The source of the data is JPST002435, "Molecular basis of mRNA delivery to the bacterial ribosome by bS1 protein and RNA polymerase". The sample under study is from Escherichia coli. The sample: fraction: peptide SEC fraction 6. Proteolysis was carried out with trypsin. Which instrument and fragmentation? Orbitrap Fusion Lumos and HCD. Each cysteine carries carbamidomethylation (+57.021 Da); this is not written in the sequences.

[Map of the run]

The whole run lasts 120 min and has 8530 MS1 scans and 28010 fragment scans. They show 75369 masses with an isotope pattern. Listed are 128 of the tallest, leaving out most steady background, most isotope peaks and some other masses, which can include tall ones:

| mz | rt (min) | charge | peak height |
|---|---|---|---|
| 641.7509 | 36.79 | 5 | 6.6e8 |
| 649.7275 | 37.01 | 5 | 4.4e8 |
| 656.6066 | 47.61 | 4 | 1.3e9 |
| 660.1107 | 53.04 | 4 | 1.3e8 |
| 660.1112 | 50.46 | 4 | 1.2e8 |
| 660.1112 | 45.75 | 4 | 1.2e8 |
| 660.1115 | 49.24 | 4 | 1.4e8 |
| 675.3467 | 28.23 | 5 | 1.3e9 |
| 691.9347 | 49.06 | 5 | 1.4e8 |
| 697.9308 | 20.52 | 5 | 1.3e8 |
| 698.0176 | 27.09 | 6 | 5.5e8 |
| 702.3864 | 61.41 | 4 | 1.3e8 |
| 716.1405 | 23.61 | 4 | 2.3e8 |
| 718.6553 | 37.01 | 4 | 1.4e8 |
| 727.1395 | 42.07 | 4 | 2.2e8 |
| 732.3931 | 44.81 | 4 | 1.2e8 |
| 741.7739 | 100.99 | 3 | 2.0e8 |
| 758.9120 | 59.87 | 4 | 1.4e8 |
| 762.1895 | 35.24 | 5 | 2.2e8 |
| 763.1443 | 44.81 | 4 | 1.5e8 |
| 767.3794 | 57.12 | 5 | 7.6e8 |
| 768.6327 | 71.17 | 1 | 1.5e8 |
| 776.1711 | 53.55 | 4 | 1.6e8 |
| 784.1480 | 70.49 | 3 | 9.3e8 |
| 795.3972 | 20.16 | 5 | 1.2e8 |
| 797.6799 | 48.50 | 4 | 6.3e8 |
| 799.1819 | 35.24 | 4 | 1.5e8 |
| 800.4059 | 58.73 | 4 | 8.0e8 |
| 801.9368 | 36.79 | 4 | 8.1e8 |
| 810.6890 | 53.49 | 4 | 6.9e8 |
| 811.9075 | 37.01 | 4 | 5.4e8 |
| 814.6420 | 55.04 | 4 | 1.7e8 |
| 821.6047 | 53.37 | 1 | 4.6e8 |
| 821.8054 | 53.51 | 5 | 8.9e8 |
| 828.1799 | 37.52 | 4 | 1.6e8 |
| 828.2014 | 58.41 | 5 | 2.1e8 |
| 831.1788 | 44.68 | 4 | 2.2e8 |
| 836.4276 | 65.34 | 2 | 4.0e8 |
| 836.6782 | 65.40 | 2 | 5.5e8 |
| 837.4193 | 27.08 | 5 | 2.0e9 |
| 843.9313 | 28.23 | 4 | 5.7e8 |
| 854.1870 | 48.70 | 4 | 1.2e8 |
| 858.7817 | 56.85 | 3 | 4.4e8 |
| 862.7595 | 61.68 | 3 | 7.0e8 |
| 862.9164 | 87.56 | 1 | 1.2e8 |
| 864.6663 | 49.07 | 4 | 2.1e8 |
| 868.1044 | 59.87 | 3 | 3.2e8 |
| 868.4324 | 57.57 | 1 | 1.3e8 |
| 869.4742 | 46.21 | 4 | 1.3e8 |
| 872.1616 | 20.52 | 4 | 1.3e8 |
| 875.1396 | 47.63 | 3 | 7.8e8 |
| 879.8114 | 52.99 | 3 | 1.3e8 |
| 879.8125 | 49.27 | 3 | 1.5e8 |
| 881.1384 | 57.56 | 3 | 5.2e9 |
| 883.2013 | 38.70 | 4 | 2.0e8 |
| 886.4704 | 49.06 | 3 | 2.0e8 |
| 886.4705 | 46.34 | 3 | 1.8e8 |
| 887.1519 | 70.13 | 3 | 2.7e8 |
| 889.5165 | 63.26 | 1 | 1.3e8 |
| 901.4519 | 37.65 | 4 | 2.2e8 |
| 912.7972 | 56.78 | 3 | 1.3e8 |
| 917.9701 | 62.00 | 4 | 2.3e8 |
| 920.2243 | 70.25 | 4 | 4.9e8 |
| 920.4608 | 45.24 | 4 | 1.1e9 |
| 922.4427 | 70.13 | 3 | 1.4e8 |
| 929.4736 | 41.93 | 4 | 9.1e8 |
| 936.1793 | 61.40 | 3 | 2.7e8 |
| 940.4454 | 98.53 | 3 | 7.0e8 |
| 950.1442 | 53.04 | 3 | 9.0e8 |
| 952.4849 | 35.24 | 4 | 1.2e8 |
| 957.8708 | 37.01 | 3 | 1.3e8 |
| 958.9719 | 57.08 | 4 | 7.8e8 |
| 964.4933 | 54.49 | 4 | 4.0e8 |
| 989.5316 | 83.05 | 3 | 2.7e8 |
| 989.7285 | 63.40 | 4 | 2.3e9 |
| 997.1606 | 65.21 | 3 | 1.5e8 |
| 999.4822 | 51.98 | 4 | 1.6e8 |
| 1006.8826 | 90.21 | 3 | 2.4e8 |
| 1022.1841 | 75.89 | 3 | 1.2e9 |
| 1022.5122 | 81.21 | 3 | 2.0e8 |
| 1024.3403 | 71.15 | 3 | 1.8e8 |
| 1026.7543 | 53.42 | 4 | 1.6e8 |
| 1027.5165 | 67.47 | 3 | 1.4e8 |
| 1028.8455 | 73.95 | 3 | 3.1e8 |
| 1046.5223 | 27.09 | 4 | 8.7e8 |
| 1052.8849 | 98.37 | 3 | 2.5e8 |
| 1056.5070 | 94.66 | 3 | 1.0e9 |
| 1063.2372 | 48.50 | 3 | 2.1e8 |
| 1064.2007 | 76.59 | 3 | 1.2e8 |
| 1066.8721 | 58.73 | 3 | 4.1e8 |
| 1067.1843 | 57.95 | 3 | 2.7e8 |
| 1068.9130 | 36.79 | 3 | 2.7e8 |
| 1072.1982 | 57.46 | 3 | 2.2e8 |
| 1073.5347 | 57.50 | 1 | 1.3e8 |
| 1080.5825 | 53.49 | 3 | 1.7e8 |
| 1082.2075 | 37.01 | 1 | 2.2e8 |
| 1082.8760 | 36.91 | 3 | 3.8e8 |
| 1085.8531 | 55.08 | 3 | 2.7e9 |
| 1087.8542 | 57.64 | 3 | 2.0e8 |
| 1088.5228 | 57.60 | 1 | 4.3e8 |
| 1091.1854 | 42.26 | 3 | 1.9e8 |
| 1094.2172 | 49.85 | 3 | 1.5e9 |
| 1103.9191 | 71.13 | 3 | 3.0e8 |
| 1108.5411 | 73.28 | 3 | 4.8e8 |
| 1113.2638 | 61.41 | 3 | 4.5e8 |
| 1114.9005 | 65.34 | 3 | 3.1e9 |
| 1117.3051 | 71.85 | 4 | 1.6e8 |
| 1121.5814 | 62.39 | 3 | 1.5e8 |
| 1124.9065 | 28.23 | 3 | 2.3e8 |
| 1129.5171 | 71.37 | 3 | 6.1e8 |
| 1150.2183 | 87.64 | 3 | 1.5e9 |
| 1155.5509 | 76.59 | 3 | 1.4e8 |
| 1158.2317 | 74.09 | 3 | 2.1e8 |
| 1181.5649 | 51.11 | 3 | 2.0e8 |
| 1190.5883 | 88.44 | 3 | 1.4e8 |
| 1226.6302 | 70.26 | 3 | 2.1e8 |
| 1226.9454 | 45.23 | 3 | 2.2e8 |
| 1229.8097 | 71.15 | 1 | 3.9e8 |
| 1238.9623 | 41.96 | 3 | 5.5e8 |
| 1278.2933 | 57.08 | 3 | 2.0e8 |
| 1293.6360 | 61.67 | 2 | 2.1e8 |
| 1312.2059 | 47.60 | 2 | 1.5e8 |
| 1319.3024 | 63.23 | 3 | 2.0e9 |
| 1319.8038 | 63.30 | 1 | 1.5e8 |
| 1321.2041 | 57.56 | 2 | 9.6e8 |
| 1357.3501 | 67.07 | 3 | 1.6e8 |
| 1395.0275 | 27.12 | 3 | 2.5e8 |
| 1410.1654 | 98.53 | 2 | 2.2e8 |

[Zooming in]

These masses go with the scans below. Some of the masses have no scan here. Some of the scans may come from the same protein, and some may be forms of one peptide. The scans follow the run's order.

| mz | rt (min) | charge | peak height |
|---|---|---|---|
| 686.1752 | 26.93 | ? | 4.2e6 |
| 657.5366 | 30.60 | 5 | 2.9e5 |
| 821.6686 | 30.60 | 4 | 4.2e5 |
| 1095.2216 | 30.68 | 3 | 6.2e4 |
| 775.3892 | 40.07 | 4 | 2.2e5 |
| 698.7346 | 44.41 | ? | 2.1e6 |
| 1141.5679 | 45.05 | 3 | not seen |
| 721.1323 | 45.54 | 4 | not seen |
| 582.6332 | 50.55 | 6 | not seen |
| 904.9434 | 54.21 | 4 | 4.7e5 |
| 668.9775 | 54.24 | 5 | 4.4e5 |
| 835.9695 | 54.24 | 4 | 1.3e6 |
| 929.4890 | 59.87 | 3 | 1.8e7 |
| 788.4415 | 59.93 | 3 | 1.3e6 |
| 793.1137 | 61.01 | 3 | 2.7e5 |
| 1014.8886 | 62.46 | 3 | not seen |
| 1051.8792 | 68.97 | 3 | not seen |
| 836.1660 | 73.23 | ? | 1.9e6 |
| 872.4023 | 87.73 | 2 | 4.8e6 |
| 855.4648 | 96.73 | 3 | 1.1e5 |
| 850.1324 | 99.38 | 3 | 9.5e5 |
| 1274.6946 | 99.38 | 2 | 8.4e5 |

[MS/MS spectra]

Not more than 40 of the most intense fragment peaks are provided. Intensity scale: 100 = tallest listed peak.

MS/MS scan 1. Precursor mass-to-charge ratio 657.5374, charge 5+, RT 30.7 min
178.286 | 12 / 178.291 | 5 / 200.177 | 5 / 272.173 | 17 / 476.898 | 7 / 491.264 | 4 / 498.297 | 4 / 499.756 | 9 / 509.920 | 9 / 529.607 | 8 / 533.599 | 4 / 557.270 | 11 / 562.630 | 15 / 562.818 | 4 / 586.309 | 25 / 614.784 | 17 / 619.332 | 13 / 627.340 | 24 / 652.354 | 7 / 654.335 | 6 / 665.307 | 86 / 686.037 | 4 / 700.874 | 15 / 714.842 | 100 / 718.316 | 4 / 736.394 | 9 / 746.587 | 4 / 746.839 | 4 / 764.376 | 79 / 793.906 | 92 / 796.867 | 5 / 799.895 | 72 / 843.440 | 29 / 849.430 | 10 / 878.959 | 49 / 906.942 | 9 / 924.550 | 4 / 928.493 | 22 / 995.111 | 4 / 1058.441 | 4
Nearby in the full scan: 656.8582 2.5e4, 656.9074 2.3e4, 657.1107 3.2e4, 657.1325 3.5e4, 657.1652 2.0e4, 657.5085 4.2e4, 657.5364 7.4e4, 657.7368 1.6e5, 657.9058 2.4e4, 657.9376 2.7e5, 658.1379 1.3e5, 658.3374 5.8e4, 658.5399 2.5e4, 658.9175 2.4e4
Best hit: GKRPLMGAIAEEFADVAVVTDDNPRTEEPR
Posterior probability: 99%
From: UDP-N-acetylmuramoyl-L-alanyl-D-glutamate--2,6-diaminopimelate ligase (murE, P22188)
Matched peaks: 714.842 y12++; 793.906 b15++; 665.307 y11++; 764.376 y13++; 799.895 y14++; 878.959 b17++; 843.440 b16++; 586.309 b17+++; 627.340 b12++; 928.493 b18++; 614.784 y10++; 272.173 y2; 562.630 b16+++; 700.874 b13++; 619.332 b18+++; 557.270 y9++; 849.430 y15++; 736.394 b14++; 509.920 y13+++; 499.756 y8++; 906.942 y16++; 529.607 b15+++; 652.354 b19+++; 476.898 y12+++; 533.599 y14+++; 498.297 b10++; 686.037 b20+++; 924.550 b9; 491.264 b14+++; 562.818 b11++

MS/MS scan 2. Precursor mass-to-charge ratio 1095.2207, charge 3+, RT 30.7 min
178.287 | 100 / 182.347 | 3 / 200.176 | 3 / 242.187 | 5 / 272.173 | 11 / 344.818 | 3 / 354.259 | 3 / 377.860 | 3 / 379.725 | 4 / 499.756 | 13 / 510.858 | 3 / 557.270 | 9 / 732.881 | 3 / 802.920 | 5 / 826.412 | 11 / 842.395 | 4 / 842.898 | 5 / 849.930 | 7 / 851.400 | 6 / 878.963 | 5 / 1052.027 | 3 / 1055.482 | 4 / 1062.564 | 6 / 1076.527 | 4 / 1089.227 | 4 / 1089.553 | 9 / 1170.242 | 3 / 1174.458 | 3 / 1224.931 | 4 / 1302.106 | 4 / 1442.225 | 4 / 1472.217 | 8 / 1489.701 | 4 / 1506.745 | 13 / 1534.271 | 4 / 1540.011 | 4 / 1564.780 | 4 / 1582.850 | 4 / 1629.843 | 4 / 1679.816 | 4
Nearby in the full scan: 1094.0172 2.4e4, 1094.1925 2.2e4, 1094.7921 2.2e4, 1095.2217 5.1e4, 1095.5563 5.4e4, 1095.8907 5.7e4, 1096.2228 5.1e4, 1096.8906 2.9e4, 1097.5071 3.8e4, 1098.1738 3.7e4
Same neutral mass as scan 1, in a different charge state and at about the same time. The peaks in common include that scan's b17++, y2, y8++ and y9++.
Best hit: GKRPLMGAIAEEFADVAVVTDDNPRTEEPR
Posterior probability: 60%
From: UDP-N-acetylmuramoyl-L-alanyl-D-glutamate--2,6-diaminopimelate ligase (murE, P22188), if the peptide is right
Matched peaks: 499.756 y8++; 1506.745 b28++; 272.173 y2; 1089.553 precursor-NH3+++; 557.270 y9++; 878.963 b17++; 1442.225 b27++; 1089.227 precursor-H2O+++

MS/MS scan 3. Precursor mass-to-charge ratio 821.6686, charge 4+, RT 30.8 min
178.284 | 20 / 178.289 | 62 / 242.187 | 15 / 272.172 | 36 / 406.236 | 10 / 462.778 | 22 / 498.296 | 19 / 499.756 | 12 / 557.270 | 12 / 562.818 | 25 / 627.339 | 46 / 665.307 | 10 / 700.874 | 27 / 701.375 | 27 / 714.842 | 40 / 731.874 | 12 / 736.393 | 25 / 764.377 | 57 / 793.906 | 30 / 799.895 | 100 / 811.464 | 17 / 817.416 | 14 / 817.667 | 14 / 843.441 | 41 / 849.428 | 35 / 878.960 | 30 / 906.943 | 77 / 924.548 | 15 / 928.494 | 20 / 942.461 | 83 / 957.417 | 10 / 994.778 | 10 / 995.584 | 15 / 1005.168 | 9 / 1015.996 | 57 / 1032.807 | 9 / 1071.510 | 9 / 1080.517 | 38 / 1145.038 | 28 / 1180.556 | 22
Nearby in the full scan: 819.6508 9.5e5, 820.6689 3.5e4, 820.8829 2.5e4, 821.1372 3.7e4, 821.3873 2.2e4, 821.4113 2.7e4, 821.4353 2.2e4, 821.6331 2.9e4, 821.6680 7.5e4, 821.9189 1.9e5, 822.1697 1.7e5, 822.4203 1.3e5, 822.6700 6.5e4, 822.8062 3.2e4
The same neutral mass as scan 1, in a different charge state and at about the same time. The peaks in common include that scan's y8++, y9++, y11++, y12++, y13++, y14++, y15++ and y16++.
Best hit: GKRPLMGAIAEEFADVAVVTDDNPRTEEPR
Posterior probability: 99%
From: UDP-N-acetylmuramoyl-L-alanyl-D-glutamate--2,6-diaminopimelate ligase (murE, P22188)
Matched peaks: 799.895 y14++; 942.461 y17++; 906.943 y16++; 764.377 y13++; 1015.996 y18++; 627.339 b12++; 843.441 b16++; 714.842 y12++; 1080.517 y19++; 272.172 y2; 849.428 y15++; 793.906 b15++; 878.960 b17++; 1145.038 y20++; 701.375 b13++ M+1; 700.874 b13++; 562.818 b11++; 736.393 b14++; 462.778 b9++; 1180.556 y21++; 928.494 b18++; 498.296 b10++; 811.464 b8; 995.584 b10; 924.548 b9; 817.667 precursor-NH3++++ M+1; 817.416 precursor-NH3++++; 499.756 y8++; 557.270 y9++; 406.236 b8++; 665.307 y11++; 1071.510 y19-H2O++

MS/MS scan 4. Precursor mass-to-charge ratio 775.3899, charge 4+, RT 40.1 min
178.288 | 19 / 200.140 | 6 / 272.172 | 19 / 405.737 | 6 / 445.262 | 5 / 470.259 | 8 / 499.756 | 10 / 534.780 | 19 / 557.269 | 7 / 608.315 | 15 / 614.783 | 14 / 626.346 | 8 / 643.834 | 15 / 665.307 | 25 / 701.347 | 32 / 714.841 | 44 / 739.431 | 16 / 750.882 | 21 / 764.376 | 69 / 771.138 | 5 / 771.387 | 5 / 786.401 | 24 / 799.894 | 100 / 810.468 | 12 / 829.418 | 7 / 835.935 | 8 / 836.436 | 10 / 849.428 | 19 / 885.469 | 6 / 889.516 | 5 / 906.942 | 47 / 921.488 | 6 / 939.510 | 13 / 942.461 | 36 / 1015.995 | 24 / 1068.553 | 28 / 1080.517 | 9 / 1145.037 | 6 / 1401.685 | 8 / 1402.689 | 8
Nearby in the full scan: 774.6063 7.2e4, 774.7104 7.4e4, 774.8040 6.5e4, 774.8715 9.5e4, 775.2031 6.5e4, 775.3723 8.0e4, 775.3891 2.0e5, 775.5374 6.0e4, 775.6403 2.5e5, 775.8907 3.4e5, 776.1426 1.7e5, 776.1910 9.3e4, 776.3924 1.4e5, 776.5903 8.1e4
Against scan 3, the neutral mass is about 185.11 Da lighter. Recurring here: that scan's y13++, y14++, y15++, y16++, y17++, y18++, y19++ and y20++. Shifted by that mass, divided by the ion's charge: scan 3's b8 to 626.346 (b6 here), b9 to 739.431 (b7 here), b10 to 810.468 (b8 here), b10++ to 405.737 (b8++ here), b11++ to 470.259 (b9++ here).
Best hit: RPLMGAIAEEFADVAVVTDDNPRTEEPR
Posterior probability: 95%
From: UDP-N-acetylmuramoyl-L-alanyl-D-glutamate--2,6-diaminopimelate ligase (murE, P22188)
Matched peaks: 799.894 y14++; 764.376 y13++; 906.942 y16++; 714.841 y12++; 942.461 y17++; 701.347 b13++; 1068.553 b10; 665.307 y11++; 1015.995 y18++; 786.401 b15++; 750.882 b14++; 272.172 y2; 849.428 y15++; 534.780 b10++; 739.431 b7; 608.315 b11++; 643.834 b12++; 614.783 y10++; 939.510 b9; 810.468 b8; 836.436 b16++ M+1; 499.756 y8++; 1080.517 y19++; 835.935 b16++; 1402.689 b13 M+1; 470.259 b9++; 626.346 b6; 1401.685 b13; 557.269 y9++; 1145.037 y20++; 885.469 b17++; 405.737 b8++; 771.138 precursor-NH3++++; 771.387 precursor-NH3++++ M+1

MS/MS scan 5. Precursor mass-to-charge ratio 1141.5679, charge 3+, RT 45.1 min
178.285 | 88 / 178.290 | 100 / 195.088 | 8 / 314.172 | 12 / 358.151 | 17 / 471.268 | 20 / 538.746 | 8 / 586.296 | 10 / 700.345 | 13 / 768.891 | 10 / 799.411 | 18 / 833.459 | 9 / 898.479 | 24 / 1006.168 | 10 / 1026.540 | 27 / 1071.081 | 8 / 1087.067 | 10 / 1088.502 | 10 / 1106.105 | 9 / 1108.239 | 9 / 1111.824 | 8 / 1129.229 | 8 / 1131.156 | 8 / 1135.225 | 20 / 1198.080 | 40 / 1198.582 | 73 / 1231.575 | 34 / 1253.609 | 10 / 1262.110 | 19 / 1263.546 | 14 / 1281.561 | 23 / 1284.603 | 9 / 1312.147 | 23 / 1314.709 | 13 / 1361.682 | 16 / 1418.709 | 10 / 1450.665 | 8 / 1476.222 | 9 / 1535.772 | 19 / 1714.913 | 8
Best hit: GHYTQLVVQPLGWYNEPLTVVMHGDDAPQR as its M+2 isotope
Posterior probability: 50%
Close rivals: GHYTQLVVQPLGWYN(deam)EPLTVVMHGDDAPQR as its M+1 isotope [40%]
From: Sulfate/thiosulfate import ATP-binding protein CysA (cysA, Q8XBJ8)
Matched peaks under the best match: 1198.582 y21++ M+1; 1198.080 y21++; 1026.540 b9; 898.479 b8; 471.268 y4; 1135.225 precursor-NH3+++; 1535.772 y14; 1262.110 y22++; 799.411 b7; 358.151 b3; 700.345 b6; 586.296 y5; 195.088 b2

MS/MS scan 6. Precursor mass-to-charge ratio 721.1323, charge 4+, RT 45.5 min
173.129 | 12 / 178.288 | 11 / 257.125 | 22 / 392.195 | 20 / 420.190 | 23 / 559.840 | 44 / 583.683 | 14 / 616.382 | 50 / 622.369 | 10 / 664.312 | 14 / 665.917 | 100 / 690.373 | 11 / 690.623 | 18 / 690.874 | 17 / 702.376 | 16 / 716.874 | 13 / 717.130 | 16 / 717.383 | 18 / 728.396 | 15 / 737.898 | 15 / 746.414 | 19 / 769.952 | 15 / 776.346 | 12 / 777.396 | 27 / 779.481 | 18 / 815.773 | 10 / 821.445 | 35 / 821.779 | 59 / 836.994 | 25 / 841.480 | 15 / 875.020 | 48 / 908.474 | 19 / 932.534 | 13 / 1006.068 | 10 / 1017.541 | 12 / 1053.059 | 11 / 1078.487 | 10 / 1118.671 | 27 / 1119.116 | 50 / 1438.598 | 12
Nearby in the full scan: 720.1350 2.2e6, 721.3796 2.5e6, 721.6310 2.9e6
Best hit: AANYPFIADDMDNLVLPASLKPLQHK
Posterior probability: 99%
From: Phosphoenolpyruvate synthase regulatory protein (ppsR, P0A8A6)
Matched peaks: 665.917 y12++; 821.779 y22+++ M+1; 616.382 y11++; 559.840 y10++; 821.445 y22+++; 777.396 b7; 1118.671 y10; 836.994 y15++; 420.190 b4; 257.125 b3; 392.195 a4; 717.383 precursor-NH3++++ M+2; 779.481 y14++; 717.130 precursor-NH3++++ M+1; 702.376 y19+++; 664.312 b6; 716.874 precursor-NH3++++; 1017.541 y18++; 1438.598 b13; 1053.059 y19++; 1078.487 b10; 622.369 y5

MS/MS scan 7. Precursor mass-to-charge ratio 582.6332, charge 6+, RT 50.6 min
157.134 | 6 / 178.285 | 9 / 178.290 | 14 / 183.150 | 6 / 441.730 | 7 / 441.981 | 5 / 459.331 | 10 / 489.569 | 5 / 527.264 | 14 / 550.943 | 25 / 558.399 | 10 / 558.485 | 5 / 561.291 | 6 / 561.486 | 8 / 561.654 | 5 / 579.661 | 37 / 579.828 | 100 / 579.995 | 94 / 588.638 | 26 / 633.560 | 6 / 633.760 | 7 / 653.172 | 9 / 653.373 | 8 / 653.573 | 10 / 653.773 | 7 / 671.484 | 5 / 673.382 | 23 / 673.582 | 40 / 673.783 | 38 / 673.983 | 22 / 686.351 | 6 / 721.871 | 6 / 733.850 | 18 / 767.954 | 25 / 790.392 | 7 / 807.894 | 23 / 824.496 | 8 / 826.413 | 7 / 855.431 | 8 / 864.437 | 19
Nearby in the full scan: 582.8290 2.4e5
Best hit: ALDRDGKPFELEADGLLAICIQHEMDHLVGK
Posterior probability: 60%
From: Peptide deformylase (def, P0A6K5), if the peptide is right
Matched peaks: 588.638 y15+++; 550.943 y14+++; 807.894 b15++; 864.437 b16++; 733.850 y12++; 527.264 y13+++; 855.431 b16-H2O++; 790.392 y13++; 157.134 a2; 686.351 b12++; 721.871 b13++; 489.569 y12+++

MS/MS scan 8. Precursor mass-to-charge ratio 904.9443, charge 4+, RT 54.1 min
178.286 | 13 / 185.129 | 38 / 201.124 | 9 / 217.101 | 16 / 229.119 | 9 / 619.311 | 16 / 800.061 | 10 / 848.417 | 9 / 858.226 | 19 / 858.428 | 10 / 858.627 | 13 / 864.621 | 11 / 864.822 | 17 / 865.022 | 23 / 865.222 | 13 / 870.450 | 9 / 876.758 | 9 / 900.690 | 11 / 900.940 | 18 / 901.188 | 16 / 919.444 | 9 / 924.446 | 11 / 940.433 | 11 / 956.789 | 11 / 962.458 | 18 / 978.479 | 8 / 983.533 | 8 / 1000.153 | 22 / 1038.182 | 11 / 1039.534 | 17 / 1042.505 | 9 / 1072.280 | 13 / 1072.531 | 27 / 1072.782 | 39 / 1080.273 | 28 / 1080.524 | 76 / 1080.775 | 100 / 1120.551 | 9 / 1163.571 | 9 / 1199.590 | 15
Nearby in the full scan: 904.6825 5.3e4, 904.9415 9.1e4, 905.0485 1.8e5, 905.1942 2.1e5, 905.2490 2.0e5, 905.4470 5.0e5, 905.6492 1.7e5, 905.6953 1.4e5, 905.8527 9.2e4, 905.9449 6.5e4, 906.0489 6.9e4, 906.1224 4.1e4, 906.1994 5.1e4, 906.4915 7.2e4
Best hit: DLYNLLEQTEGTGVNVYTHGEMLPAHGYPELR
Posterior probability: 90%
From: Hydroxylamine reductase (hcp, P75825)
Matched peaks: 1072.531 b9-H2O; 1000.153 y27+++; 962.458 y26+++; 900.940 precursor-NH3++++ M+1; 1039.534 y9; 619.311 b5; 901.188 precursor-NH3++++ M+2; 1199.590 y22++; 900.690 precursor-NH3++++; 800.061 y22+++; 1042.505 y18++; 201.124 a2; 876.758 y24+++; 229.119 b2; 1120.551 y20++; 919.444 y25+++

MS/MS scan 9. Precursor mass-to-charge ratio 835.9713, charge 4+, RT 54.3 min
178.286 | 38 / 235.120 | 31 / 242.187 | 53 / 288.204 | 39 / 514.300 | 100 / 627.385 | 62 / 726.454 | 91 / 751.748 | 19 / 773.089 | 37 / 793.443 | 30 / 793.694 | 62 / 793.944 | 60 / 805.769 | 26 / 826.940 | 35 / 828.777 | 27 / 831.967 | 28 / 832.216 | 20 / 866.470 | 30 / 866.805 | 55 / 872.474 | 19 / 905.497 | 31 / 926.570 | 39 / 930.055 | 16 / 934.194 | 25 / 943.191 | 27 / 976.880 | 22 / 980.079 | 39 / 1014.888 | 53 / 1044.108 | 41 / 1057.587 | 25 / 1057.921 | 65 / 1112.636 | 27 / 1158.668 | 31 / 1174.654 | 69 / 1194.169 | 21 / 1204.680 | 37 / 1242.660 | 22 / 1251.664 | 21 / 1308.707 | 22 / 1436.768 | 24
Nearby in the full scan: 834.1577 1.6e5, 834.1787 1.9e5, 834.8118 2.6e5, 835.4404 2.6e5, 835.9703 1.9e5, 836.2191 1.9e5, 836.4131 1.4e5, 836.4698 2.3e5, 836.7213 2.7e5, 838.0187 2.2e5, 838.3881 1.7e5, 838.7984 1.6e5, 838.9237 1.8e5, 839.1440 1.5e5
Best hit: AVKDQIDAIYHQTGVRPLVFYSIVLPEIR
Posterior probability: 90%
From: Phosphoenolpyruvate synthase regulatory protein (ppsR, P0A8A6)
Matched peaks: 514.300 y4; 726.454 y6; 1057.921 y27+++ M+1; 627.385 y5; 793.694 y27++++ M+1; 793.944 y27++++ M+2; 1014.888 y26+++; 1044.108 y18++; 288.204 y2; 926.570 y8; 980.079 y17++; 905.497 b24+++; 793.443 y27++++; 1112.636 y19++; 943.191 b25+++; 805.769 b21+++; 1057.587 y27+++; 1242.660 b22-H2O++; 1194.169 y20++; 1251.664 b22++; 872.474 b23+++

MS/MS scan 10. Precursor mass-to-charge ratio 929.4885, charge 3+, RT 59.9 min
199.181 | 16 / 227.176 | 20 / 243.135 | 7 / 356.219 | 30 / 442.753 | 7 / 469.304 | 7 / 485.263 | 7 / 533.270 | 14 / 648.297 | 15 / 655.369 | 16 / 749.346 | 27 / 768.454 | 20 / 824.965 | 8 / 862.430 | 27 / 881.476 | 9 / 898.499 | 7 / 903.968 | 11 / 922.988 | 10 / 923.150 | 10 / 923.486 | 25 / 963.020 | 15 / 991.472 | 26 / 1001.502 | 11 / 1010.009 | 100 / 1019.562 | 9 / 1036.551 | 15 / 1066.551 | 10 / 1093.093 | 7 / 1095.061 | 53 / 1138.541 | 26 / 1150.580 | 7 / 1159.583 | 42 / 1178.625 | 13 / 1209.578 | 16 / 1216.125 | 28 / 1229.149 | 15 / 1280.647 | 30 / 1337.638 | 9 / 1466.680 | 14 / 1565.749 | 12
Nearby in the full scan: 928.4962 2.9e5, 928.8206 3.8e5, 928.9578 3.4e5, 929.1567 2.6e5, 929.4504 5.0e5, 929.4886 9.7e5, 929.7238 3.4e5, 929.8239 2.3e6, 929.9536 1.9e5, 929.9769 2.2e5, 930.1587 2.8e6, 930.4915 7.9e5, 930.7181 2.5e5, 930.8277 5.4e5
Best hit: ILEIEGLPDLKVEQAFELTDASAER
Posterior probability: 99%
From: Aconitate hydratase B (acnB, P36683)
Matched peaks: 1010.009 y18++; 1095.061 y20++; 1159.583 y21++; 356.219 b3; 1280.647 y23++; 1216.125 y22++; 749.346 y7; 862.430 y8; 1138.541 y10; 991.472 y9; 923.486 precursor-H2O+++; 768.454 b7; 227.176 b2; 655.369 b6; 1209.578 y11; 199.181 a2; 648.297 y6; 963.020 b17++; 533.270 y5; 1466.680 y13; 1565.749 y14; 903.968 y16++; 1001.502 y18-NH3++; 1066.551 y19++; 1337.638 y12; 1019.562 b18++; 824.965 b15++; 243.135 internal-LE; 485.263 internal-LEIE; 1150.580 y21-H2O++; 469.304 b4; 898.499 b16++

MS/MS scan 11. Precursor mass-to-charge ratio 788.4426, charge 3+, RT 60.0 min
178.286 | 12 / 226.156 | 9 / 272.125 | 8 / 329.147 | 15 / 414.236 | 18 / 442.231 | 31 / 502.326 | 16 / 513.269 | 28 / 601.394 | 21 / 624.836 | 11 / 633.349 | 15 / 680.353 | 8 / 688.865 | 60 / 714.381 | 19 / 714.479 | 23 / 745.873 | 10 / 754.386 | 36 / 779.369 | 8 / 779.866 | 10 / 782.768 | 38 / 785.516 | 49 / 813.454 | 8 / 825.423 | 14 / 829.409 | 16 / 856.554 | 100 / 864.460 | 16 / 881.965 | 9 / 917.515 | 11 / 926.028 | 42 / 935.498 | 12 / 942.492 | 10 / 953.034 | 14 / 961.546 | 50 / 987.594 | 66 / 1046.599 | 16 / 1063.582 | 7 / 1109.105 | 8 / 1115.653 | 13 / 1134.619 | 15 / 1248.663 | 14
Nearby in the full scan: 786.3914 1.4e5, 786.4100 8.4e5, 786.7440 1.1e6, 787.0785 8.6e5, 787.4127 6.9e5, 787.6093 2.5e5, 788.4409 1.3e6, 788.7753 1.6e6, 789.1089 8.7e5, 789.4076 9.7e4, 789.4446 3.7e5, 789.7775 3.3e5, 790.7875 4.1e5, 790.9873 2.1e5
Best hit: AAEGIAPKPLDANQMAALVELLK
Posterior probability: 99%
From: Aconitate hydratase B (acnB, P36683)
Matched peaks: 856.554 y8; 987.594 y9; 688.865 b14++; 961.546 y18++; 785.516 y7; 926.028 y17++; 782.768 precursor-NH3+++; 754.386 b15++; 442.231 b5; 513.269 b6; 714.479 y6; 601.394 y5; 414.236 a5; 502.326 y4; 1046.599 y20++; 329.147 b4; 1134.619 b12; 953.034 y18-NH3++; 825.423 b17++; 1248.663 b13; 1115.653 y10; 917.515 y17-NH3++; 624.836 b13++; 745.873 b15-NH3++; 226.156 internal-PK; 881.965 b18++; 272.125 b3; 813.454 y15++; 680.353 b14-NH3++; 1109.105 b22++; 1063.582 b11

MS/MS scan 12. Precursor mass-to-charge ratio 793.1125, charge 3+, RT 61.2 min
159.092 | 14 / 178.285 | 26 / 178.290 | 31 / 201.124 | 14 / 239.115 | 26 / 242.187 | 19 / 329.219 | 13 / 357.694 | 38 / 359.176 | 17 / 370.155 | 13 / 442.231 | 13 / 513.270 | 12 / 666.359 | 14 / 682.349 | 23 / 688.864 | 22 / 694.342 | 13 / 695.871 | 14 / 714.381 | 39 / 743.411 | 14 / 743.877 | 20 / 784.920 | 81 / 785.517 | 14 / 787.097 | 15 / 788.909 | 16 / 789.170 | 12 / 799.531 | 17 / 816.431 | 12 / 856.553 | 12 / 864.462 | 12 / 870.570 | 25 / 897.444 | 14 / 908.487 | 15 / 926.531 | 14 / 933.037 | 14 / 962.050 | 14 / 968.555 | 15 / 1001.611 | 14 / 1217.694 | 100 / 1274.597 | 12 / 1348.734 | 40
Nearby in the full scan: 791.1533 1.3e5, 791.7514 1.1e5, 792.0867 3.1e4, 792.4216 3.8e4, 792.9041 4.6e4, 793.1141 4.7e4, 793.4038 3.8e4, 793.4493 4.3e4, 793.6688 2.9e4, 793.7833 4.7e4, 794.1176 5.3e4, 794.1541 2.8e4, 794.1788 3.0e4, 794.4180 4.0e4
Best hit: AAEGIAPKPLDANQMAALVE(me)LLK
Posterior probability: 35%
From: Aconitate hydratase B (acnB, P36683), if the peptide is right
Matched peaks: 870.570 y8; 688.864 b14++; 242.187 y2-H2O; 799.531 y7; 968.555 y18++; 933.037 y17++; 1001.611 y9; 442.231 b5; 513.270 b6

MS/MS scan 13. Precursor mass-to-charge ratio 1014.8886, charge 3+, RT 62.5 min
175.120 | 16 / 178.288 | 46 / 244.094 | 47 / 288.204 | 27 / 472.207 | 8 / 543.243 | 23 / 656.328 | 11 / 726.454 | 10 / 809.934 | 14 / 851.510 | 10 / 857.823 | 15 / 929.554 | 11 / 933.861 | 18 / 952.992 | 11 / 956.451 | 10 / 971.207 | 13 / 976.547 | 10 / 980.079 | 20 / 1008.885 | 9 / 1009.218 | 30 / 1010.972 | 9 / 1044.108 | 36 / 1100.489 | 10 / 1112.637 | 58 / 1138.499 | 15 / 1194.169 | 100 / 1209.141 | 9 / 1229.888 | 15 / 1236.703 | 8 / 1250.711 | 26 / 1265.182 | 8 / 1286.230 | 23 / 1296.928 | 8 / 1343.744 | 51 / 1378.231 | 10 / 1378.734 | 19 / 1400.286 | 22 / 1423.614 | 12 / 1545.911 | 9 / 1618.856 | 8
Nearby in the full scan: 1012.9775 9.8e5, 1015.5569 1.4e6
Compared with scan 9, the neutral mass is about 298.21 Da lighter. Shared peaks include scan 9's y2, y6, y17++, y18++, y19++ and y20++.
Best hit: DQIDAIYHQTGVRPLVFYSIVLPEIR
Posterior probability: 99%
From: Phosphoenolpyruvate synthase regulatory protein (ppsR, P0A8A6)
Matched peaks: 1194.169 y20++; 1112.637 y19++; 1343.744 y23++; 244.094 b2; 1044.108 y18++; 1009.218 precursor-NH3+++; 288.204 y2; 1250.711 y21++; 1286.230 y22++; 543.243 b5; 1400.286 y24++; 980.079 y17++; 1378.734 b24++ M+1; 933.861 y24+++; 175.120 y1; 656.328 b6; 929.554 y16++; 1378.231 b24++; 976.547 y25+++; 851.510 y14++; 726.454 y6; 956.451 b8; 1545.911 y13; 1008.885 precursor-H2O+++; 472.207 b4; 1236.703 y10; 1265.182 b22++

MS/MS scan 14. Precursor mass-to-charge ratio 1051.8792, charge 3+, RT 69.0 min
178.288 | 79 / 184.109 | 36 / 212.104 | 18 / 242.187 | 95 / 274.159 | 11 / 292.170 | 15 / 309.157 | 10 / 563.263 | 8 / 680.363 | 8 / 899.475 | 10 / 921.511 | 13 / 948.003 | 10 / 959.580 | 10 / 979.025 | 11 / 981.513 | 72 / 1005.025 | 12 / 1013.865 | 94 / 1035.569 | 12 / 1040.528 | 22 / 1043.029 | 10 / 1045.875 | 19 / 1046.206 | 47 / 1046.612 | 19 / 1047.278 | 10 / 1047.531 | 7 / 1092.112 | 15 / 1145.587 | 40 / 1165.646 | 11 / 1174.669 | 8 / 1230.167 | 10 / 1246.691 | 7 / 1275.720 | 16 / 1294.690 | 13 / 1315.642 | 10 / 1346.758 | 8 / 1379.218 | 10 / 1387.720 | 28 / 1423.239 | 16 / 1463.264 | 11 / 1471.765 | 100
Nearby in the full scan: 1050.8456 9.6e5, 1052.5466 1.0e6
Best hit: NPPAGEEEFLLDLLTNRVPPGVDEAAYVK
Posterior probability: 90%
From: Aconitate hydratase B (acnB, P36683)
Matched peaks: 1471.765 y27++; 1013.865 y28+++; 981.513 y27+++; 1046.206 precursor-NH3+++; 1145.587 y11; 184.109 a2; 1387.720 y25++; 1045.875 precursor-H2O+++; 212.104 b2; 1423.239 y26++; 1092.112 y20++; 1294.690 y23++; 921.511 y17++; 1005.025 b18++; 1035.569 y19++; 1165.646 y21++; 979.025 y18++; 1463.264 y27-NH3++; 1379.218 y25-NH3++; 309.157 b3; 1230.167 y22++; 680.363 y6

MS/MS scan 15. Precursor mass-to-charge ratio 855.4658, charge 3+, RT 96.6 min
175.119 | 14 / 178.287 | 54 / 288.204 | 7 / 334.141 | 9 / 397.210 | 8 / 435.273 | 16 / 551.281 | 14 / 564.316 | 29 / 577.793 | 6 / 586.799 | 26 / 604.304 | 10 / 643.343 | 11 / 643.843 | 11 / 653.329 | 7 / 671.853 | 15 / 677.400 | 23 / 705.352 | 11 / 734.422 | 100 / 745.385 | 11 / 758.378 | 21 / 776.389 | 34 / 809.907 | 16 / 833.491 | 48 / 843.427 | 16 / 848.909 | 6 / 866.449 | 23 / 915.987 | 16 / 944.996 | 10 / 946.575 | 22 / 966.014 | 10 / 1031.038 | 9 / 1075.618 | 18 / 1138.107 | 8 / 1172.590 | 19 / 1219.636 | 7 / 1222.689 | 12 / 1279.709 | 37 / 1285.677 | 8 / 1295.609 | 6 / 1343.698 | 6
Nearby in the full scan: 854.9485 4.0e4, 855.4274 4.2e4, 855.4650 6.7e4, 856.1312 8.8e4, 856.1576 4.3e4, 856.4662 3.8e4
Best hit: LTEM(ox)ITAPVEALGFELVGIEFIR
Posterior probability: 99%
From: Ribosome maturation factor RimP (rimP, P0A8B0)
Matched peaks: 734.422 y6; 833.491 y7; 1279.709 y11; 776.389 b7; 564.316 y4; 677.400 y5; 946.575 y8; 758.378 b7-H2O; 1172.590 b11; 1075.618 y9; 435.273 y3; 175.119 y1; 1222.689 y10; 705.352 b6; 604.304 b5; 334.141 internal-GFE; 1285.677 b12; 397.210 internal-APVE; 288.204 y2

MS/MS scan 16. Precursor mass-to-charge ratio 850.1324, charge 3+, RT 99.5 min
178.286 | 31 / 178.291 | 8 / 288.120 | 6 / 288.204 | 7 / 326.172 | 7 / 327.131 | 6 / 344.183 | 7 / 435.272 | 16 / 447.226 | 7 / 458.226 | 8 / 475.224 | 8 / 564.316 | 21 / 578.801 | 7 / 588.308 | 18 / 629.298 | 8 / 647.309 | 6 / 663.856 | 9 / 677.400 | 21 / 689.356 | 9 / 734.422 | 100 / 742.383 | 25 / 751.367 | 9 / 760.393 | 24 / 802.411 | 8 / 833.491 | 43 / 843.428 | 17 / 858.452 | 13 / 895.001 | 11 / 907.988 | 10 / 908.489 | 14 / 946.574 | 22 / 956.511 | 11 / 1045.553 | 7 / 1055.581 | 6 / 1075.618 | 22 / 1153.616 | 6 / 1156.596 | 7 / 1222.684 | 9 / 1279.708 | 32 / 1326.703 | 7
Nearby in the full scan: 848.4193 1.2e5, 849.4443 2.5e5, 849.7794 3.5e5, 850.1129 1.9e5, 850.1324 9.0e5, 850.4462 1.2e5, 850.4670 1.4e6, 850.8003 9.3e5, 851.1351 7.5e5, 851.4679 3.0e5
Against scan 15, the neutral mass is about 16.00 Da lighter. Shared peaks include scan 15's y4, y5, y6, y7, y8, y9, y10 and y11. Shifted by that mass: that scan's b5 to 588.308, b6 to 689.356, b7 to 760.393, b11 to 1156.596.
Best hit: LTEMITAPVEALGFELVGIEFIR
Posterior probability: 99%
From: Ribosome maturation factor RimP (rimP, P0A8B0)
Matched peaks: 734.422 y6; 833.491 y7; 1279.708 y11; 742.383 b7-H2O; 760.393 b7; 946.574 y8; 1075.618 y9; 564.316 y4; 677.400 y5; 588.308 b5; 435.272 y3; 895.001 y16++; 956.511 b9; 1222.684 y10; 689.356 b6; 475.224 b4; 447.226 a4; 326.172 b3-H2O; 344.183 b3; 1156.596 b11; 288.204 y2; 1326.703 b13

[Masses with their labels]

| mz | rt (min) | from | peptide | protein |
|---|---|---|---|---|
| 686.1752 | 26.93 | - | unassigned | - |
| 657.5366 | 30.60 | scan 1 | GKRPLMGAIAEEFADVAVVTDDNPRTEEPR | murE |
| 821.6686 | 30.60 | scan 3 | GKRPLMGAIAEEFADVAVVTDDNPRTEEPR | murE |
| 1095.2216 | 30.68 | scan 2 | GKRPLMGAIAEEFADVAVVTDDNPRTEEPR (uncertain) | murE, if the peptide is right |
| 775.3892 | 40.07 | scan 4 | RPLMGAIAEEFADVAVVTDDNPRTEEPR | murE |
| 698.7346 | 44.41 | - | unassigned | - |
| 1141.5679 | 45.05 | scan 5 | GHYTQLVVQPLGWYNEPLTVVMHGDDAPQR as its M+2 isotope (uncertain) | cysA |
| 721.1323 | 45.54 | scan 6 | AANYPFIADDMDNLVLPASLKPLQHK | ppsR |
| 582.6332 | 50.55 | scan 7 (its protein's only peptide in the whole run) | ALDRDGKPFELEADGLLAICIQHEMDHLVGK (uncertain) | def, if the peptide is right (rests on one peptide) |
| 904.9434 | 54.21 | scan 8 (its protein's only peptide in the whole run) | DLYNLLEQTEGTGVNVYTHGEMLPAHGYPELR | hcp (rests on one peptide) |
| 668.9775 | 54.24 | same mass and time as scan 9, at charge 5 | AVKDQIDAIYHQTGVRPLVFYSIVLPEIR | ppsR |
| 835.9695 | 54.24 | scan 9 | AVKDQIDAIYHQTGVRPLVFYSIVLPEIR | ppsR |
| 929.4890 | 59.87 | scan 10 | ILEIEGLPDLKVEQAFELTDASAER | acnB |
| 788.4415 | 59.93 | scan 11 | AAEGIAPKPLDANQMAALVELLK | acnB |
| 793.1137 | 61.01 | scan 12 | AAEGIAPKPLDANQMAALVE(me)LLK (only a guess) | acnB, if the peptide is right |
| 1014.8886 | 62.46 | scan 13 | DQIDAIYHQTGVRPLVFYSIVLPEIR | ppsR |
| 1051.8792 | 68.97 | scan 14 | NPPAGEEEFLLDLLTNRVPPGVDEAAYVK | acnB |
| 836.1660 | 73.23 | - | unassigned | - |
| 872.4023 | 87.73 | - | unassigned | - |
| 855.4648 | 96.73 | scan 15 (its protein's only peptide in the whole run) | LTEM(ox)ITAPVEALGFELVGIEFIR | rimP (rests on one peptide) |
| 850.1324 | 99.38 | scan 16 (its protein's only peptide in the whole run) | LTEMITAPVEALGFELVGIEFIR | rimP (rests on one peptide) |
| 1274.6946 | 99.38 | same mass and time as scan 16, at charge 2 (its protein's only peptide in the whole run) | LTEMITAPVEALGFELVGIEFIR | rimP (rests on one peptide) |

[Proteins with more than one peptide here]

- Scans 1, 3 and 4: 2 peptides of UDP-N-acetylmuramoyl-L-alanyl-D-glutamate--2,6-diaminopimelate ligase (murE, P22188). These scans cover residues 393-422 of its 495 residues. Scan 2 may belong here too.
- Scans 6, 9 and 13: 3 peptides of Phosphoenolpyruvate synthase regulatory protein (ppsR, P0A8A6). These scans cover residues 51-79 and 178-203 of its 277 residues.
- Scans 10, 11 and 14: 3 peptides of Aconitate hydratase B (acnB, P36683). These scans cover residues 13-64 and 578-602 of its 865 residues. Scan 12 may belong here too.